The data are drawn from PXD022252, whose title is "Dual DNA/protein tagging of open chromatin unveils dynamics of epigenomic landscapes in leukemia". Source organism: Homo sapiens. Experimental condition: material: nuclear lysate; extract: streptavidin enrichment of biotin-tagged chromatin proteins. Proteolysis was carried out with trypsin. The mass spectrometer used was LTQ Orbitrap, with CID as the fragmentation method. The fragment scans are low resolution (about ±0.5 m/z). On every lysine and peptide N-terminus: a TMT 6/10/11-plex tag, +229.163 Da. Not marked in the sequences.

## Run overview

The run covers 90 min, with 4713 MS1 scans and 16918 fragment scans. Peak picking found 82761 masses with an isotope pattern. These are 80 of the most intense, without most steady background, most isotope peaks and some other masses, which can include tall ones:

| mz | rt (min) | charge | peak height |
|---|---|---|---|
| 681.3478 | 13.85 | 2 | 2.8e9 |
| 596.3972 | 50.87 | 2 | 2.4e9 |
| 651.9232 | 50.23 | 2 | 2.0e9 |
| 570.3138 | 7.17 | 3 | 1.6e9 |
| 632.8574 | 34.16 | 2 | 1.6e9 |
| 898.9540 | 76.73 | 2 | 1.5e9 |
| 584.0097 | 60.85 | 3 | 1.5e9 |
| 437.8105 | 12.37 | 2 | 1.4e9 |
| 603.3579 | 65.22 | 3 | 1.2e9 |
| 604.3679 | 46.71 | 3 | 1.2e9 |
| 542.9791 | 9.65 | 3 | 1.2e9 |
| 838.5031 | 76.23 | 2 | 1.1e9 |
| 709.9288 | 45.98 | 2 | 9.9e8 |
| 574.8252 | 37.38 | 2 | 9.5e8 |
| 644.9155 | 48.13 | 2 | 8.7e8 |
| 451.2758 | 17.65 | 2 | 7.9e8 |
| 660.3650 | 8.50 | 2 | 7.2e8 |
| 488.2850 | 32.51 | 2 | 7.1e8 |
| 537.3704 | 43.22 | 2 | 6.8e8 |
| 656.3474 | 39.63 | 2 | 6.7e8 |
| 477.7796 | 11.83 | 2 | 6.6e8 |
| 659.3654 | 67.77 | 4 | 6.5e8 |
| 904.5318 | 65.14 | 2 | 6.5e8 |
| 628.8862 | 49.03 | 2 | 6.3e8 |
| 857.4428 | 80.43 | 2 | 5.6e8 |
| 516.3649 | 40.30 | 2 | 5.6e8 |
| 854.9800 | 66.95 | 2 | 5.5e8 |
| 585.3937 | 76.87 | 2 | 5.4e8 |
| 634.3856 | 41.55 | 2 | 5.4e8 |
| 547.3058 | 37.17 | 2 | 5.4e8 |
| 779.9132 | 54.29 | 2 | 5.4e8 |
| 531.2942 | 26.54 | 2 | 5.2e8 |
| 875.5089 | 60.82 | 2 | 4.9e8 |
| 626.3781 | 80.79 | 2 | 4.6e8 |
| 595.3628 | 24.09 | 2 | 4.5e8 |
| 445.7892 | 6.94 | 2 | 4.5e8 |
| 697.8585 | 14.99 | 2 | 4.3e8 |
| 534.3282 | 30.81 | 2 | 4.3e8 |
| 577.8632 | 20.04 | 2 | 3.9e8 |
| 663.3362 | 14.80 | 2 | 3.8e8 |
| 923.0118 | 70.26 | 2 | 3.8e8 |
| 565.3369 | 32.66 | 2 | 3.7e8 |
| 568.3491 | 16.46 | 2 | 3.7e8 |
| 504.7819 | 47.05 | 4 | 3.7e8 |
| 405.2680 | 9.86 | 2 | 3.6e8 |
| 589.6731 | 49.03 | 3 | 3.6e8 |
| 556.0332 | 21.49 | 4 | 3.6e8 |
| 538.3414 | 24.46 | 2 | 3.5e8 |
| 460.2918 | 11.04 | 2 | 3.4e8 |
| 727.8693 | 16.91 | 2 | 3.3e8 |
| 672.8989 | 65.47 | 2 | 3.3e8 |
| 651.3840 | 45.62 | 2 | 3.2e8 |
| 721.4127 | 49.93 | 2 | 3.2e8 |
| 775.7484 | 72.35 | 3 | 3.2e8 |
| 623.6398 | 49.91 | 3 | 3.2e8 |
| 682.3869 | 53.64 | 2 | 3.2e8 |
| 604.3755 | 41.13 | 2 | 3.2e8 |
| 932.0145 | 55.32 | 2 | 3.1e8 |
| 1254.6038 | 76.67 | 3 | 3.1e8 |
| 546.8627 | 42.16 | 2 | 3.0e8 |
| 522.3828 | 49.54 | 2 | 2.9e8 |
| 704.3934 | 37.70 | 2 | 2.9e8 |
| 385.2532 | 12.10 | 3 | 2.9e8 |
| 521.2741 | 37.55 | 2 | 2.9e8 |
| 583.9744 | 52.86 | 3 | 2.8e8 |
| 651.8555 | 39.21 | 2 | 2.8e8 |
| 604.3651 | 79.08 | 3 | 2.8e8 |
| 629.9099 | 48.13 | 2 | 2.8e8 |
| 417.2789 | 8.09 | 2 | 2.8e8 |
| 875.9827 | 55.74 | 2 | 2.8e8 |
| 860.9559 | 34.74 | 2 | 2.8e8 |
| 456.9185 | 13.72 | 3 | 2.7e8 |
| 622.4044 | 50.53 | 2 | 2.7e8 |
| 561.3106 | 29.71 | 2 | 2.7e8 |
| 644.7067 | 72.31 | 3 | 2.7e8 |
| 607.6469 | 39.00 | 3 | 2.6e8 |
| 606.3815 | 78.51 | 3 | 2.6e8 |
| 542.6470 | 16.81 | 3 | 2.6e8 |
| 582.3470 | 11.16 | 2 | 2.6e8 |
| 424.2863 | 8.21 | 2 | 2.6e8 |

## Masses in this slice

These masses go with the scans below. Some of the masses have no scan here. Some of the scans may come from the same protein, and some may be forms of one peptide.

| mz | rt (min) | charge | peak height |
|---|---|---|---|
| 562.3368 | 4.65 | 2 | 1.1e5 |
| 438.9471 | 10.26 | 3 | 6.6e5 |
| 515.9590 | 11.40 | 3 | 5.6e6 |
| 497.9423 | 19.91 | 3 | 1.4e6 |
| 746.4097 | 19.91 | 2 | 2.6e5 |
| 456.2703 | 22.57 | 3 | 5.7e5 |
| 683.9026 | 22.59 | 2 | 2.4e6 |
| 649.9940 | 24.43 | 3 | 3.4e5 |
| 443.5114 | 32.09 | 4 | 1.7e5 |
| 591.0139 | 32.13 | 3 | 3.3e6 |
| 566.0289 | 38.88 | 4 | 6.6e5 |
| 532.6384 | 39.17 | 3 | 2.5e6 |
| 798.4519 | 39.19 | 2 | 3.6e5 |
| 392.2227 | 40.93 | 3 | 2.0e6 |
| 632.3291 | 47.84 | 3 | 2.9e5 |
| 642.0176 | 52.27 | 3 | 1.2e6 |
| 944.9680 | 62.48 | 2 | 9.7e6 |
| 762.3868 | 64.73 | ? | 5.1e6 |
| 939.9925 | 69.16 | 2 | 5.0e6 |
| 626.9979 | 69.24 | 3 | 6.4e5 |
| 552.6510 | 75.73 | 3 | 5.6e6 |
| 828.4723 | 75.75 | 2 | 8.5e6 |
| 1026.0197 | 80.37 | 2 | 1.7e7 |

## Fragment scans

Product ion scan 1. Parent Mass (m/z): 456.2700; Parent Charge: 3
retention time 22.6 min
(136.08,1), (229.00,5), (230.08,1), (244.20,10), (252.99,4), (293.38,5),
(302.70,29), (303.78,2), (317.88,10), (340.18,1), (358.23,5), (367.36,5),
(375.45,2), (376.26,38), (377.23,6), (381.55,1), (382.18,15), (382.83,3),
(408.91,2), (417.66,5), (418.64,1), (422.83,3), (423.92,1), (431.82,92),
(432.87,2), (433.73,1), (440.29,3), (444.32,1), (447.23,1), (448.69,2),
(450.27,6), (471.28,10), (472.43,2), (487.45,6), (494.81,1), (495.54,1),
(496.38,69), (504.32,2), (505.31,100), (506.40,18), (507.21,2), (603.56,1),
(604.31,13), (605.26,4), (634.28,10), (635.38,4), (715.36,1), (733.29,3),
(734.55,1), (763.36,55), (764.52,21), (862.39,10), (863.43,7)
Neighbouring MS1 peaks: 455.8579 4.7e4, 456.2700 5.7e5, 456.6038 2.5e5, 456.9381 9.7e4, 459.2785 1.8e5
Peak assignments:
m/z 136.08: imm. Y
m/z 302.70: y3(2+)
m/z 317.88: b3(2+)
m/z 367.36: y4(2+)
m/z 376.26: y1
m/z 377.23: y1+i
m/z 382.18: b4(2+)
m/z 422.83: b5-H2O(2+)
m/z 431.82: b5(2+)
m/z 448.69: y5(2+)
m/z 450.27: precursor-H2O(3+)
m/z 471.28: b2
m/z 472.43: b2+i
m/z 496.38: b6(2+)
m/z 505.31: y2
m/z 506.40: y2+i
m/z 604.31: y3
m/z 605.26: y3+i
m/z 634.28: b3
m/z 635.38: b3+i
m/z 733.29: y4
m/z 763.36: b4
m/z 764.52: b4+i
m/z 862.39: b5
m/z 863.43: b5+i
Proposed peptide: QIYEVEK
Assignment confidence: confident
Source protein: Large ribosomal subunit protein uL1m (MRPL1, Q9BYD6)

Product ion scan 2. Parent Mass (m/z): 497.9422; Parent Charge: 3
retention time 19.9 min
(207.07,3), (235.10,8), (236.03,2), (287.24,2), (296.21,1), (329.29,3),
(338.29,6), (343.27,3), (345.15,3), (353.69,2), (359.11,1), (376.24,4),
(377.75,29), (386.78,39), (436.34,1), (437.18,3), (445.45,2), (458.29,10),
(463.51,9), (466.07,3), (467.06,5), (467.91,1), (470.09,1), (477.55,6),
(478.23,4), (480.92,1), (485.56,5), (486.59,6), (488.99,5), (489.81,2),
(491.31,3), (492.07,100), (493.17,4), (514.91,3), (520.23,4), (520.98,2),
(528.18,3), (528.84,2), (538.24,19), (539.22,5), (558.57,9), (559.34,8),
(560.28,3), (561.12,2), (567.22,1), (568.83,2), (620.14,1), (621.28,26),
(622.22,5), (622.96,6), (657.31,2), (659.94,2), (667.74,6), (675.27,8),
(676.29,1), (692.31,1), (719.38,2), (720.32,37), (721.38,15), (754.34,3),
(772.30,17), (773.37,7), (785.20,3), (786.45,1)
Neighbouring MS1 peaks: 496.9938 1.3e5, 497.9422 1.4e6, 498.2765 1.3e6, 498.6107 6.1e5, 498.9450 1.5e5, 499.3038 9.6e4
Peak assignments:
m/z 377.75: y6-H2O(2+)
m/z 386.78: y6(2+)
m/z 437.18: y3
m/z 458.29: b2
m/z 492.07: precursor-H2O(3+)
m/z 520.23: y4-H2O
m/z 538.24: y4
m/z 539.22: y4+i
m/z 621.28: b3
m/z 622.22: b3+i
m/z 675.27: y5
m/z 676.29: y5+i
m/z 720.32: b4
m/z 721.38: b4+i
m/z 754.34: y6-H2O
m/z 772.30: y6
m/z 773.37: y6+i
Proposed peptide: EVYVPHTVYR
Assignment confidence: confident
Source protein: Dedicator of cytokinesis protein 8 (DOCK8, Q8NF50)

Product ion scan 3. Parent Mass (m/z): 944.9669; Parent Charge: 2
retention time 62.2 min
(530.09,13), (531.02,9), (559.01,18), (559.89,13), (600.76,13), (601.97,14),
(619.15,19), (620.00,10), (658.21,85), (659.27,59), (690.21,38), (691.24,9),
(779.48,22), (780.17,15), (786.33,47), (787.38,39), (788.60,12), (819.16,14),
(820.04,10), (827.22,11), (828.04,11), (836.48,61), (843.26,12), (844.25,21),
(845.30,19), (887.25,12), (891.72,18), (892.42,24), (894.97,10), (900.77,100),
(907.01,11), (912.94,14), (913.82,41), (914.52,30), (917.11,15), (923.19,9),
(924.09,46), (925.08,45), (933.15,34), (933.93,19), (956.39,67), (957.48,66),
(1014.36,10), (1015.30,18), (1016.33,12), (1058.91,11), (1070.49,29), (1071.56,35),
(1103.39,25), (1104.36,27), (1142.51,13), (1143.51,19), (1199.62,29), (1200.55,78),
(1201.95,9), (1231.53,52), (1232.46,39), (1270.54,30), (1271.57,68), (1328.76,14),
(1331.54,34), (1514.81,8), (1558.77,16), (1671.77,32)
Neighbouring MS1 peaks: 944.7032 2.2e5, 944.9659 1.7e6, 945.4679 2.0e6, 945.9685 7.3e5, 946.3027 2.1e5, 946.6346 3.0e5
Peak assignments:
m/z 559.01: b3
m/z 619.15: y6
m/z 658.21: b4
m/z 690.21: y7
m/z 691.24: y7+i
m/z 786.33: b5
m/z 819.16: y8
m/z 843.26: b6
m/z 933.15: y9
m/z 956.39: b7
m/z 1070.49: b8
m/z 1103.39: y11
m/z 1199.62: b9
m/z 1231.53: y12
m/z 1232.46: y12+i
m/z 1270.54: b10
Proposed peptide: DTLVQGLNEAGDDLEA
Assignment confidence: confident
Source protein: eIF5-mimic protein 1 (BZW2, Q9Y6E2)

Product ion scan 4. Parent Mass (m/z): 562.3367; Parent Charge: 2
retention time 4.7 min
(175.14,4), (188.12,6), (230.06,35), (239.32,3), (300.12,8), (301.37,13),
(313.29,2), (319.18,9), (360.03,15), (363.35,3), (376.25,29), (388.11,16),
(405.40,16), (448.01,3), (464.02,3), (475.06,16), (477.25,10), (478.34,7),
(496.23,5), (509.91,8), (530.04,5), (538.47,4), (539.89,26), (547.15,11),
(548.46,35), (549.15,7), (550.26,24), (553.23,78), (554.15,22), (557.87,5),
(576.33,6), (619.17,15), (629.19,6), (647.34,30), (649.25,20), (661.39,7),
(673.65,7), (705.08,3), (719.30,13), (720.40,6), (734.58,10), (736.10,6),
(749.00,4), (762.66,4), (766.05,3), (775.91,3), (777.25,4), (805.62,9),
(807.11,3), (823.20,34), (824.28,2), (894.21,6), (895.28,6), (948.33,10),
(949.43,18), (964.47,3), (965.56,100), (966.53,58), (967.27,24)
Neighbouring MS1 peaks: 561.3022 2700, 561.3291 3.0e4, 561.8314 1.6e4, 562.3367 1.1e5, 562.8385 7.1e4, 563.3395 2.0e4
Peak assignments:
m/z 301.37: b1
m/z 360.03: a2
m/z 376.25: y1
m/z 388.11: b2
m/z 475.06: b3
m/z 477.25: y2
m/z 548.46: y3
m/z 553.23: precursor-H2O(2+)
m/z 576.33: b4
m/z 629.19: b5-H2O
m/z 647.34: b5
m/z 649.25: y4
m/z 719.30: y5-NH3
m/z 823.20: y6
m/z 824.28: y6+i
Proposed peptide: ASSTATK
Assignment confidence: confident
Source protein: Isoform 2 of U4/U6 small nuclear ribonucleoprotein Prp4 (PRPF4, O43172-2)

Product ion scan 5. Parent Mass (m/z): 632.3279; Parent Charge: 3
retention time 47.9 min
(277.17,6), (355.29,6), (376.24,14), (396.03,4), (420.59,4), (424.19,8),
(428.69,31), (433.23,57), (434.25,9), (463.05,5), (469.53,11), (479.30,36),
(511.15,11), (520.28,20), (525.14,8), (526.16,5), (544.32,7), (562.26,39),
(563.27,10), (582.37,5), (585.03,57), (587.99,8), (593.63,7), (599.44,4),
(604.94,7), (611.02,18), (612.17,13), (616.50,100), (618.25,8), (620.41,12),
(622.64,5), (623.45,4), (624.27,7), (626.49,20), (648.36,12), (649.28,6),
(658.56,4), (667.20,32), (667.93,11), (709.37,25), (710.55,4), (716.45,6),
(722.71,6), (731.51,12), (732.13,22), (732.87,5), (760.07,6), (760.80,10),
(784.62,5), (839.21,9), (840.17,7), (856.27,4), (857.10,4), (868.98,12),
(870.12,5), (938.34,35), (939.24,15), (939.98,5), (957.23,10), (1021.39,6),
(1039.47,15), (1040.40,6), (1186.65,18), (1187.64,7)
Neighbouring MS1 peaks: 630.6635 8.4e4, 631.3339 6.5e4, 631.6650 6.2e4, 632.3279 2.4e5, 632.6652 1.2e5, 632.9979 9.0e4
Peak assignments:
m/z 355.29: y4(2+)
m/z 376.24: y1
m/z 428.69: y5(2+)
m/z 433.23: y2
m/z 434.25: y2+i
m/z 479.30: y6(2+) or a2
m/z 511.15: b7-H2O(2+)
m/z 544.32: y3-H2O
m/z 562.26: y3
m/z 563.27: y3+i
m/z 585.03: b8-H2O(2+)
m/z 626.49: precursor-H2O(3+)
m/z 667.20: b9(2+)
m/z 709.37: y4
m/z 710.55: y4+i
m/z 732.13: b10(2+)
m/z 760.80: b11(2+)
m/z 856.27: y5
m/z 938.34: b6
m/z 939.24: b6+i
m/z 1039.47: b7
m/z 1040.40: b7+i
m/z 1186.65: b8
m/z 1187.64: b8+i
Proposed peptide: YNANFVTFM(+15.99)EGK
Assignment confidence: confident
Source protein: Lysine-specific demethylase 2A (KDM2A, Q9Y2K7)

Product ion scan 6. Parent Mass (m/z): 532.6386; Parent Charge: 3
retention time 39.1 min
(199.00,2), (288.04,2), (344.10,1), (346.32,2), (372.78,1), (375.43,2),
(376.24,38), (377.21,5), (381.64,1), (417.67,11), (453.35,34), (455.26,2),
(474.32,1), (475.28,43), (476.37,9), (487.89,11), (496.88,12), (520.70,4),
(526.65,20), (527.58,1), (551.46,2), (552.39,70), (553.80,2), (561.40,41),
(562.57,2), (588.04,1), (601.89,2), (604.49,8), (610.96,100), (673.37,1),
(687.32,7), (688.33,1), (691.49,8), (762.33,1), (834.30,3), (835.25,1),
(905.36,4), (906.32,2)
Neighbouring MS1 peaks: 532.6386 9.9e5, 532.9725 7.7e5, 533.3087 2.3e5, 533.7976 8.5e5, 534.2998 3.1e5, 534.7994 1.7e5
Peak assignments:
m/z 346.32: y4(2+)
m/z 376.24: y1
m/z 377.21: y1+i
m/z 417.67: b6(2+)
m/z 453.35: b7(2+)
m/z 475.28: y2
m/z 476.37: y2+i
m/z 487.89: b8-H2O(2+)
m/z 496.88: b8(2+)
m/z 526.65: precursor-H2O(3+)
m/z 552.39: b9-H2O(2+)
m/z 561.40: b9(2+)
m/z 604.49: y3
m/z 610.96: b10(2+)
m/z 687.32: b5
m/z 688.33: b5+i
m/z 691.49: y4
m/z 834.30: b6
m/z 835.25: b6+i
m/z 905.36: b7
m/z 906.32: b7+i
Proposed peptide: SAEAVFASEVK
Assignment confidence: confident
Source protein: rRNA 2'-O-methyltransferase fibrillarin (FBL, P22087)

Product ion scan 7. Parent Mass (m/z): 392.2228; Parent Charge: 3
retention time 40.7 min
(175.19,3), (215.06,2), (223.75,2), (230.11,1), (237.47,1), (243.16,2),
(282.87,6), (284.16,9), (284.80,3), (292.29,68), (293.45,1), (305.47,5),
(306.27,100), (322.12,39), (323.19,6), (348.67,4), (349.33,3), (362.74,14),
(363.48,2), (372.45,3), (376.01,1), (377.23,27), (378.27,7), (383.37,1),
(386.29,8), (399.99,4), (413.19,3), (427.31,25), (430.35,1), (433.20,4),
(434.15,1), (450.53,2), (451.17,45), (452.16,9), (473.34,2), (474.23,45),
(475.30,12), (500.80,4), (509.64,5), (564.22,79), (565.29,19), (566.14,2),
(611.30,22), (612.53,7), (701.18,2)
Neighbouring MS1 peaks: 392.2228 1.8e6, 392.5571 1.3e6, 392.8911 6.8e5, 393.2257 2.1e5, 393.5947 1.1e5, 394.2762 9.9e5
Peak assignments:
m/z 175.19: y1
m/z 282.87: y4(2+)
m/z 306.27: b3(2+)
m/z 322.12: y2
m/z 362.74: b4(2+)
m/z 377.23: b1
m/z 378.27: b1+i
m/z 386.29: precursor-H2O(3+)
m/z 427.31: b5(2+)
m/z 433.20: y3-H2O
m/z 434.15: y3-H2O+i
m/z 451.17: y3
m/z 452.16: y3+i
m/z 474.23: b2
m/z 475.30: b2+i
m/z 500.80: b6(2+)
m/z 564.22: y4
m/z 565.29: y4+i
m/z 611.30: b3
Proposed peptide: FPHLEFR
Assignment confidence: confident
Source protein: Porphobilinogen deaminase (HMBS, P08397)

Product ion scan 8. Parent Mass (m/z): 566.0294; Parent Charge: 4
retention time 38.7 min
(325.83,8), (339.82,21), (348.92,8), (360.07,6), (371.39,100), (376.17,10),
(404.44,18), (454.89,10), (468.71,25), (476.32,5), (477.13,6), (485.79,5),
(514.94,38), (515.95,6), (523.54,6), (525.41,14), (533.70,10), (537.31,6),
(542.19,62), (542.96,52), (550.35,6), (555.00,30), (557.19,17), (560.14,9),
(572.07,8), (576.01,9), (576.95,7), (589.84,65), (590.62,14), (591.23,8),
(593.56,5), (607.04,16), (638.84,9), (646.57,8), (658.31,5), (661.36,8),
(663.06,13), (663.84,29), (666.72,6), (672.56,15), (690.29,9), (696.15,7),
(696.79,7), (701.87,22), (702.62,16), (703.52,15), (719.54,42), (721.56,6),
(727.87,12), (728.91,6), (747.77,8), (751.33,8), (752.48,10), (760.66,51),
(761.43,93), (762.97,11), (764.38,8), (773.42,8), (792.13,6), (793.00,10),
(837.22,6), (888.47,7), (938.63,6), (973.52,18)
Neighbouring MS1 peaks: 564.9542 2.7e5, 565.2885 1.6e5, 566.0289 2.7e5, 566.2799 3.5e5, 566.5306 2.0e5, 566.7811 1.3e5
Peak assignments:
m/z 339.82: b3(2+)
m/z 404.44: b4(2+)
m/z 468.71: b5(2+)
m/z 485.79: y8(2+)
m/z 525.41: b6(2+)
m/z 542.19: y9(2+)
m/z 589.84: b7(2+)
m/z 607.04: y10(2+)
m/z 646.57: b8(2+)
m/z 661.36: b3-NH3
m/z 719.54: y6
m/z 727.87: y12(2+)
m/z 762.97: b10-H2O(2+)
m/z 938.63: y15(2+)
Proposed peptide: RYEEELEINDFPQTAR and a sodium ion in place of a proton (+21.982 Da), position not fixed by the fragments
Assignment confidence: probable
Source protein: Probable ATP-dependent RNA helicase DDX46 (DDX46, Q7L014)

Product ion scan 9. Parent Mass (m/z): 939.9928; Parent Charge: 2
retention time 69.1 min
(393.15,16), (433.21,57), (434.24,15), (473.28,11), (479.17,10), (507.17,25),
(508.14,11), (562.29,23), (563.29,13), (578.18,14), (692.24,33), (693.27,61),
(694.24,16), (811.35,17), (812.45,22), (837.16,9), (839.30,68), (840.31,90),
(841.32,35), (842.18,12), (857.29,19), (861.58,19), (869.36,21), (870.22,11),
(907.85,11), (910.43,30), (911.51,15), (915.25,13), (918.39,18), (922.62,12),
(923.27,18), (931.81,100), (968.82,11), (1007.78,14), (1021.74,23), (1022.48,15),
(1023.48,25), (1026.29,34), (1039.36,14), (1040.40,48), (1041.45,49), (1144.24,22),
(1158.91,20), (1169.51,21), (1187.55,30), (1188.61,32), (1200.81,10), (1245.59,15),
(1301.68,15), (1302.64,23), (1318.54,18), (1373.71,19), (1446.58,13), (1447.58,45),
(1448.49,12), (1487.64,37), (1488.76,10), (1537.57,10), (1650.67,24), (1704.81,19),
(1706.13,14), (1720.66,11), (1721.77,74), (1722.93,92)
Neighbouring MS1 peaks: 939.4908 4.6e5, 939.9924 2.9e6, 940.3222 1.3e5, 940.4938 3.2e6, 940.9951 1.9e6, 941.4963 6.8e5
Against scan 5, the neutral mass is about 15.99 Da lighter. The peaks in common include scan 5's b7, y2 and y3. Shifted by that mass: that scan's y4 to 693.27, y5 to 840.31.
Peak assignments:
m/z 393.15: b1
m/z 433.21: y2
m/z 434.24: y2+i
m/z 479.17: a2
m/z 507.17: b2
m/z 508.14: b2+i
m/z 562.29: y3
m/z 578.18: b3
m/z 692.24: b4
m/z 693.27: y4
m/z 694.24: y4+i
m/z 811.35: a5
m/z 839.30: b5
m/z 840.31: y5
m/z 841.32: y5+i
m/z 910.43: a6
m/z 931.81: precursor-NH3(2+)
m/z 1022.48: y7-H2O or b7-NH3
m/z 1023.48: y7-NH3
m/z 1039.36: b7
m/z 1040.40: y7
m/z 1169.51: b8-NH3 or y8-H2O
m/z 1187.55: y8
m/z 1301.68: y9
m/z 1446.58: b10
Proposed peptide: YNANFVTFMEGK
Assignment confidence: confident
Source protein: Lysine-specific demethylase 2A (KDM2A, Q9Y2K7)

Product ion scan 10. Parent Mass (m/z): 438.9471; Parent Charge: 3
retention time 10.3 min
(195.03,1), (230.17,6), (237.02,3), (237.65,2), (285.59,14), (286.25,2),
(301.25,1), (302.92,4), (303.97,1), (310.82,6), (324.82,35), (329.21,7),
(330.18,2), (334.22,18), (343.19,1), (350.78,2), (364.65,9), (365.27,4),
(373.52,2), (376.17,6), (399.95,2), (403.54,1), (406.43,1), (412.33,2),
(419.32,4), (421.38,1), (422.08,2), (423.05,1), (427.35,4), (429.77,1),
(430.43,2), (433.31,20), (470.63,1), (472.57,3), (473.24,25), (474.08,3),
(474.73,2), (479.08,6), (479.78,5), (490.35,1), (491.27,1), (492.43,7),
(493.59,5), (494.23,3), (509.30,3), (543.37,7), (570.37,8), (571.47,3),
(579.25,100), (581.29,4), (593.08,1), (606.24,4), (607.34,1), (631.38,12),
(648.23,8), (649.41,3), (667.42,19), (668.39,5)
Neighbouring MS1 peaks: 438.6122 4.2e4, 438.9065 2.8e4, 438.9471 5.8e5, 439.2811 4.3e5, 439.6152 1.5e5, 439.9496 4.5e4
Peak assignments:
m/z 285.59: y3(2+)
m/z 324.82: b3(2+)
m/z 329.21: b1
m/z 334.22: y4(2+)
m/z 364.65: b4-NH3(2+) or b4-H2O(2+)
m/z 376.17: y1
m/z 412.33: y5(2+)
m/z 433.31: precursor-H2O(3+)
m/z 473.24: y2
m/z 474.08: y2+i
m/z 492.43: b2
m/z 570.37: y3
m/z 571.47: y3+i
m/z 631.38: b3-NH3
m/z 667.42: y4
m/z 668.39: y4+i
Proposed peptide: VYRPPPK
Assignment confidence: confident
Source protein: rRNA 2'-O-methyltransferase fibrillarin (FBL, P22087)

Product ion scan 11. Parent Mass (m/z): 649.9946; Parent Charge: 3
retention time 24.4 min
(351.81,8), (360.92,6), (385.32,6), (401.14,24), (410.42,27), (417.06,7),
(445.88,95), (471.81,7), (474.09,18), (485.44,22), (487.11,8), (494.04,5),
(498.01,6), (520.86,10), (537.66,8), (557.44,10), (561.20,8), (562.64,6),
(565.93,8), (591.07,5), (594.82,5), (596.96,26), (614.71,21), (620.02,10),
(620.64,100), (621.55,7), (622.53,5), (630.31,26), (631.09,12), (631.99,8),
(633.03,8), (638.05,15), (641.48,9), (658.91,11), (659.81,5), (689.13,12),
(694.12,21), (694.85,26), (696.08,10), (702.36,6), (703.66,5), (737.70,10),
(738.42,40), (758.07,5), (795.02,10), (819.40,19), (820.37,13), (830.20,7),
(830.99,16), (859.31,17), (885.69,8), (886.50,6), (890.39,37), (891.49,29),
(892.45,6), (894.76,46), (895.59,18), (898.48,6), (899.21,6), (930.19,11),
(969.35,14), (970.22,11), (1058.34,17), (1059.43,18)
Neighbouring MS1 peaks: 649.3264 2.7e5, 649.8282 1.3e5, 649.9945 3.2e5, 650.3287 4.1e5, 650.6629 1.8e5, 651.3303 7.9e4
Peak assignments:
m/z 417.06: y6
m/z 445.88: b7(2+)
m/z 474.09: y7
m/z 487.11: b3-H2O
m/z 561.20: y8
m/z 594.82: b11(2+)
m/z 630.31: b12(2+)
m/z 658.91: b13(2+)
m/z 689.13: y10
m/z 694.12: b14(2+)
m/z 702.36: b5-H2O
m/z 737.70: b15(2+)
m/z 795.02: b17(2+)
m/z 819.40: b6
m/z 859.31: b19(2+)
m/z 890.39: b7
m/z 894.76: b20(2+)
m/z 930.19: b21(2+)
m/z 969.35: b8-H2O
m/z 1058.34: y15
Proposed peptide: AGFQSVAPSGGAGASGGAGAAA
Assignment confidence: probable
Source protein: SWI/SNF-related matrix-associated actin-dependent regulator of chromatin subfamily D member 1 (SMARCD1, Q96GM5)

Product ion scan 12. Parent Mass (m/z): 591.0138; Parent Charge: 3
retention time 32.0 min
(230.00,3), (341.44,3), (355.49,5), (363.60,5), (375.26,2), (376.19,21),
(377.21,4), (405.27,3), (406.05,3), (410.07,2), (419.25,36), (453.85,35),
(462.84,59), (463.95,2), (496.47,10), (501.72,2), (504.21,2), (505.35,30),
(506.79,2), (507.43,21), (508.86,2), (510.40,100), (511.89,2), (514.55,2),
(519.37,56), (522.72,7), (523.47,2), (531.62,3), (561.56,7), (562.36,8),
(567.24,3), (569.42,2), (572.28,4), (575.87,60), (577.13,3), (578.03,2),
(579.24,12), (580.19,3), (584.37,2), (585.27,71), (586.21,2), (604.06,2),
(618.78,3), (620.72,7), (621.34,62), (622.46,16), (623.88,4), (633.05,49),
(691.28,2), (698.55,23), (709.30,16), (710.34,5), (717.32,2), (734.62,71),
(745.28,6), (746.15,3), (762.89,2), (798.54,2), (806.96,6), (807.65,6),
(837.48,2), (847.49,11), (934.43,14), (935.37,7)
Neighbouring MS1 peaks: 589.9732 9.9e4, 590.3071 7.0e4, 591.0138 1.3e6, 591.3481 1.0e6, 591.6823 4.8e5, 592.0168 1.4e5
Peak assignments:
m/z 376.19: y1
m/z 377.21: y1+i
m/z 419.25: b5(2+)
m/z 453.85: b6-H2O(2+)
m/z 462.84: b6(2+)
m/z 507.43: y2
m/z 510.40: b7-H2O(2+)
m/z 519.37: b7(2+)
m/z 572.28: b3
m/z 575.87: b8(2+)
m/z 585.27: precursor-H2O(3+)
m/z 621.34: y3
m/z 622.46: y3+i
m/z 633.05: b9(2+)
m/z 698.55: b10(2+) or y10-H2O(2+)
m/z 709.30: b4
m/z 710.34: b4+i
m/z 734.62: y4
m/z 837.48: b5
m/z 847.49: y5
m/z 934.43: y6
m/z 935.37: y6+i
Proposed peptide: QLTHQSIINMK
Assignment confidence: confident
Source protein: Cyclin-dependent kinase 13 (CDK13, Q14004)

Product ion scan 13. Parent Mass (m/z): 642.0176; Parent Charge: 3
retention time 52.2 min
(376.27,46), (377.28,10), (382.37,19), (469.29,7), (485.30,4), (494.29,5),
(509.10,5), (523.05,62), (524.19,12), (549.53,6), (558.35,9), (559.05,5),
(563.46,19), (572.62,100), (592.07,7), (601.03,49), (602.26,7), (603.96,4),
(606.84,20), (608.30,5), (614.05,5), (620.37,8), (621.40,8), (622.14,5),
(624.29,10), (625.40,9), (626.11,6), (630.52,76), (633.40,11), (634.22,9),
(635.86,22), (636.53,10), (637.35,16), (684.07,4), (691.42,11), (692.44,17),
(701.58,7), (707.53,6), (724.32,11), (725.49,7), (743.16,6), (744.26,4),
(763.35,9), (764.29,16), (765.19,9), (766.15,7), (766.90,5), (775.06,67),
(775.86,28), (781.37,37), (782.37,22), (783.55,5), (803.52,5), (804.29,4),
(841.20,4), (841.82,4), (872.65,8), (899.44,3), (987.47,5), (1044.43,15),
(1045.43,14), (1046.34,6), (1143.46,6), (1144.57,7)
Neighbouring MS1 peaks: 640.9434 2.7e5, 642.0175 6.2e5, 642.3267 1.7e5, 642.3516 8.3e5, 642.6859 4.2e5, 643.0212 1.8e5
Peak assignments:
m/z 376.27: y1
m/z 377.28: y1+i
m/z 469.29: y7(2+)
m/z 494.29: b7(2+)
m/z 523.05: b8(2+)
m/z 563.46: b9-H2O(2+)
m/z 572.62: b9(2+)
m/z 601.03: b10(2+)
m/z 637.35: y3
m/z 692.44: b12-H2O(2+)
m/z 724.32: y4
m/z 763.35: y5-H2O
m/z 764.29: y5-NH3
m/z 765.19: y5-NH3+i
m/z 775.06: b13(2+)
m/z 781.37: y5
m/z 782.37: y5+i
m/z 987.47: b7
m/z 1044.43: b8
m/z 1143.46: b9
Proposed peptide: ALSLEEN(+0.98)GVGSNFK
Assignment confidence: confident
Source protein: Dedicator of cytokinesis protein 8 (DOCK8, Q8NF50)

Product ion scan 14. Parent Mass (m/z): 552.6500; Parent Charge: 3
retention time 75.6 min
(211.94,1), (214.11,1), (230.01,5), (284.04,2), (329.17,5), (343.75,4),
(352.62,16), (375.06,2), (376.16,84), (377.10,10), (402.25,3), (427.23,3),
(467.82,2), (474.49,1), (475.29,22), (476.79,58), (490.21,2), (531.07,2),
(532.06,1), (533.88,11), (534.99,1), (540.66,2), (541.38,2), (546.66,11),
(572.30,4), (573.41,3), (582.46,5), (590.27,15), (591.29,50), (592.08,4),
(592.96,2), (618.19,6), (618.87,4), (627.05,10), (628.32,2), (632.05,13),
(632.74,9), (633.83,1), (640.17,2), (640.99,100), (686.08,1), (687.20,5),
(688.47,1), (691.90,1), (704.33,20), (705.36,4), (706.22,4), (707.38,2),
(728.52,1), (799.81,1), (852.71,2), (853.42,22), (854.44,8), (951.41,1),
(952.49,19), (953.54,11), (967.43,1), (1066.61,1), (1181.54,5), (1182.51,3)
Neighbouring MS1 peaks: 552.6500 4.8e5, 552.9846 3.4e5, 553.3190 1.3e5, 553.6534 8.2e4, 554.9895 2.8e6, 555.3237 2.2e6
Peak assignments:
m/z 352.62: y4(2+)
m/z 376.16: y1
m/z 377.10: y1+i
m/z 402.25: y5(2+)
m/z 427.23: b5(2+)
m/z 475.29: y2
m/z 476.79: b6(2+)
m/z 533.88: b7(2+)
m/z 546.66: precursor-H2O(3+)
m/z 572.30: y3-H2O
m/z 582.46: b8-H2O(2+)
m/z 590.27: y3
m/z 591.29: b3 or b8(2+)
m/z 632.05: b9-H2O(2+)
m/z 640.99: b9(2+)
m/z 704.33: y4
m/z 705.36: y4+i
m/z 706.22: b4
m/z 707.38: b4+i
m/z 853.42: b5
m/z 854.44: b5+i
m/z 952.49: b6
m/z 953.54: b6+i
m/z 1181.54: b8
m/z 1182.51: b8+i
Proposed peptide: LFTDFVNDVK
Assignment confidence: confident
Source protein: Cell cycle progression protein 1 (CCPG1, Q9ULG6)

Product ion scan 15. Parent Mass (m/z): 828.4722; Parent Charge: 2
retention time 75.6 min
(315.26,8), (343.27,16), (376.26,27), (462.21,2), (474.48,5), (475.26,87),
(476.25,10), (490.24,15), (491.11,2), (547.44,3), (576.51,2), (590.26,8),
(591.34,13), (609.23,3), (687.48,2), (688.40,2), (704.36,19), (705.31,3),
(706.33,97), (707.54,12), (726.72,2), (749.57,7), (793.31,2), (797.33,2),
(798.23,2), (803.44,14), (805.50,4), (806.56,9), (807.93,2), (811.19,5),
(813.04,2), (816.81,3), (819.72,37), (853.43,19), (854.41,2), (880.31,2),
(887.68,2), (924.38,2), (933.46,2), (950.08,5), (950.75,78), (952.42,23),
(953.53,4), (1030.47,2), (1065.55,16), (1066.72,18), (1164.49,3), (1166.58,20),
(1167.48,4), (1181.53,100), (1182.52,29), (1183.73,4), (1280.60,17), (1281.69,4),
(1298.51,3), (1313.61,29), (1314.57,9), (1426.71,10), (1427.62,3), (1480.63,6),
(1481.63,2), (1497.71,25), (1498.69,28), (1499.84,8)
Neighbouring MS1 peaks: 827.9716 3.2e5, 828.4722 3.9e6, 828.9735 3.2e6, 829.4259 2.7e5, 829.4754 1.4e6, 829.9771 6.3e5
The same neutral mass as scan 14, in a different charge state and at about the same time. The peaks in common include that scan's b4, b5, b6, b8, y1, y2, y3 and y4.
Peak assignments:
m/z 315.26: a1
m/z 343.27: b1
m/z 376.26: y1
m/z 462.21: a2
m/z 475.26: y2
m/z 476.25: y2+i
m/z 490.24: b2
m/z 491.11: b2+i
m/z 590.26: y3
m/z 591.34: b3
m/z 688.40: b4-H2O
m/z 704.36: y4
m/z 705.31: y4+i
m/z 706.33: b4
m/z 803.44: y5
m/z 819.72: precursor-H2O(2+)
m/z 853.43: b5
m/z 854.41: b5+i
m/z 933.46: y6-NH3
m/z 950.75: y6
m/z 952.42: b6
m/z 953.53: b6+i
m/z 1065.55: y7
m/z 1066.72: b7
m/z 1164.49: b8-NH3
m/z 1166.58: y8
m/z 1167.48: y8+i
m/z 1181.53: b8
m/z 1182.52: b8+i
m/z 1280.60: b9
m/z 1281.69: b9+i
m/z 1313.61: y9
m/z 1314.57: y9+i
Proposed peptide: LFTDFVNDVK
Assignment confidence: confident
Source protein: Cell cycle progression protein 1 (CCPG1, Q9ULG6)

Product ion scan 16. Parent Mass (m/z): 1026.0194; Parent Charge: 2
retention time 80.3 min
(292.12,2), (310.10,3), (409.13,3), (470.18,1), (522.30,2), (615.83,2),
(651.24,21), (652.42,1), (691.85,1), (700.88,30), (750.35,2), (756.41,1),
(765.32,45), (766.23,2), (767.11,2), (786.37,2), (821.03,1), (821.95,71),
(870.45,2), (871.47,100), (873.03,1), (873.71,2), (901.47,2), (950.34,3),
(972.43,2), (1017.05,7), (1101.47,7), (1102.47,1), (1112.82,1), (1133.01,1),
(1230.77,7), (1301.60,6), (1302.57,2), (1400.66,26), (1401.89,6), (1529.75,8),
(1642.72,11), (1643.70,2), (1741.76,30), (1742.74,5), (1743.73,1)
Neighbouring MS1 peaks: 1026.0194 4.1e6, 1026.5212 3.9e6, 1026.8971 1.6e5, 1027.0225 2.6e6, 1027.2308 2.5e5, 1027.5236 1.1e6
Peak assignments:
m/z 310.10: y2
m/z 409.13: y3
m/z 522.30: y4
m/z 651.24: y5
m/z 652.42: y5+i
m/z 750.35: y6
m/z 786.37: b5
m/z 901.47: b6
m/z 950.34: y8
m/z 972.43: b7
m/z 1017.05: precursor-H2O(2+)
m/z 1101.47: b8
m/z 1102.47: b8+i
m/z 1301.60: b10
m/z 1302.57: b10+i
m/z 1400.66: b11
m/z 1529.75: b12
m/z 1642.72: b13
m/z 1643.70: b13+i
m/z 1741.76: b14
m/z 1742.74: b14+i
Proposed peptide: TVDLQDAEEAVELVQY
Assignment confidence: confident
Source protein: DNA replication licensing factor MCM3 (MCM3, P25205)

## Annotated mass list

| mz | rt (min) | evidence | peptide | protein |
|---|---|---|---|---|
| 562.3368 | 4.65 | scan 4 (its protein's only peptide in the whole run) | ASSTATK | PRPF4 (rests on one peptide) |
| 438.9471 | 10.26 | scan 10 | VYRPPPK | FBL |
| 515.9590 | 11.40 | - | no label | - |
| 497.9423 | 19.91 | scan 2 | EVYVPHTVYR | DOCK8 |
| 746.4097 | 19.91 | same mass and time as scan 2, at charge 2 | EVYVPHTVYR | DOCK8 |
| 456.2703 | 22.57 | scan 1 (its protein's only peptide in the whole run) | QIYEVEK | MRPL1 (rests on one peptide) |
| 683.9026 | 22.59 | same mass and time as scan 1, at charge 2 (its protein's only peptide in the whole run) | QIYEVEK | MRPL1 (rests on one peptide) |
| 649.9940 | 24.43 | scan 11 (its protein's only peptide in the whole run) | AGFQSVAPSGGAGASGGAGAAA | SMARCD1 (rests on one peptide) |
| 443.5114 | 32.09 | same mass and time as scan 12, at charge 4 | QLTHQSIINMK | CDK13 |
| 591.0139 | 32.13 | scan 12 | QLTHQSIINMK | CDK13 |
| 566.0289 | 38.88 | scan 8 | RYEEELEINDFPQTAR with a sodium ion in place of a proton (+21.982 Da); the site is not settled | DDX46 |
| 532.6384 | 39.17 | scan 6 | SAEAVFASEVK | FBL |
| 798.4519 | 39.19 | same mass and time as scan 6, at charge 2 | SAEAVFASEVK | FBL |
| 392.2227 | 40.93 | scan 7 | FPHLEFR | HMBS |
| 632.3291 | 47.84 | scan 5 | YNANFVTFM(+15.99)EGK | KDM2A |
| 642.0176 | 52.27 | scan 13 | ALSLEEN(+0.98)GVGSNFK | DOCK8 |
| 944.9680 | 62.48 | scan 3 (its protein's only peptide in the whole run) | DTLVQGLNEAGDDLEA | BZW2 (rests on one peptide) |
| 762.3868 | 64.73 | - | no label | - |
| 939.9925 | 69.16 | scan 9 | YNANFVTFMEGK | KDM2A |
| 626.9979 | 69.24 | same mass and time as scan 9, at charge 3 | YNANFVTFMEGK | KDM2A |
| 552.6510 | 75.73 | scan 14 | LFTDFVNDVK | CCPG1 |
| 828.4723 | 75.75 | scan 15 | LFTDFVNDVK | CCPG1 |
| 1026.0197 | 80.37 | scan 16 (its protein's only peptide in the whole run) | TVDLQDAEEAVELVQY | MCM3 (rests on one peptide) |

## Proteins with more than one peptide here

- Scans 2 and 13: 2 peptides of Dedicator of cytokinesis protein 8 (DOCK8, Q8NF50). These scans cover residues 449-462 and 551-560 of its 2099 residues.
- Scans 6 and 10: 2 peptides of rRNA 2'-O-methyltransferase fibrillarin (FBL, P22087). These scans cover residues 274-284 and 312-318 of its 321 residues.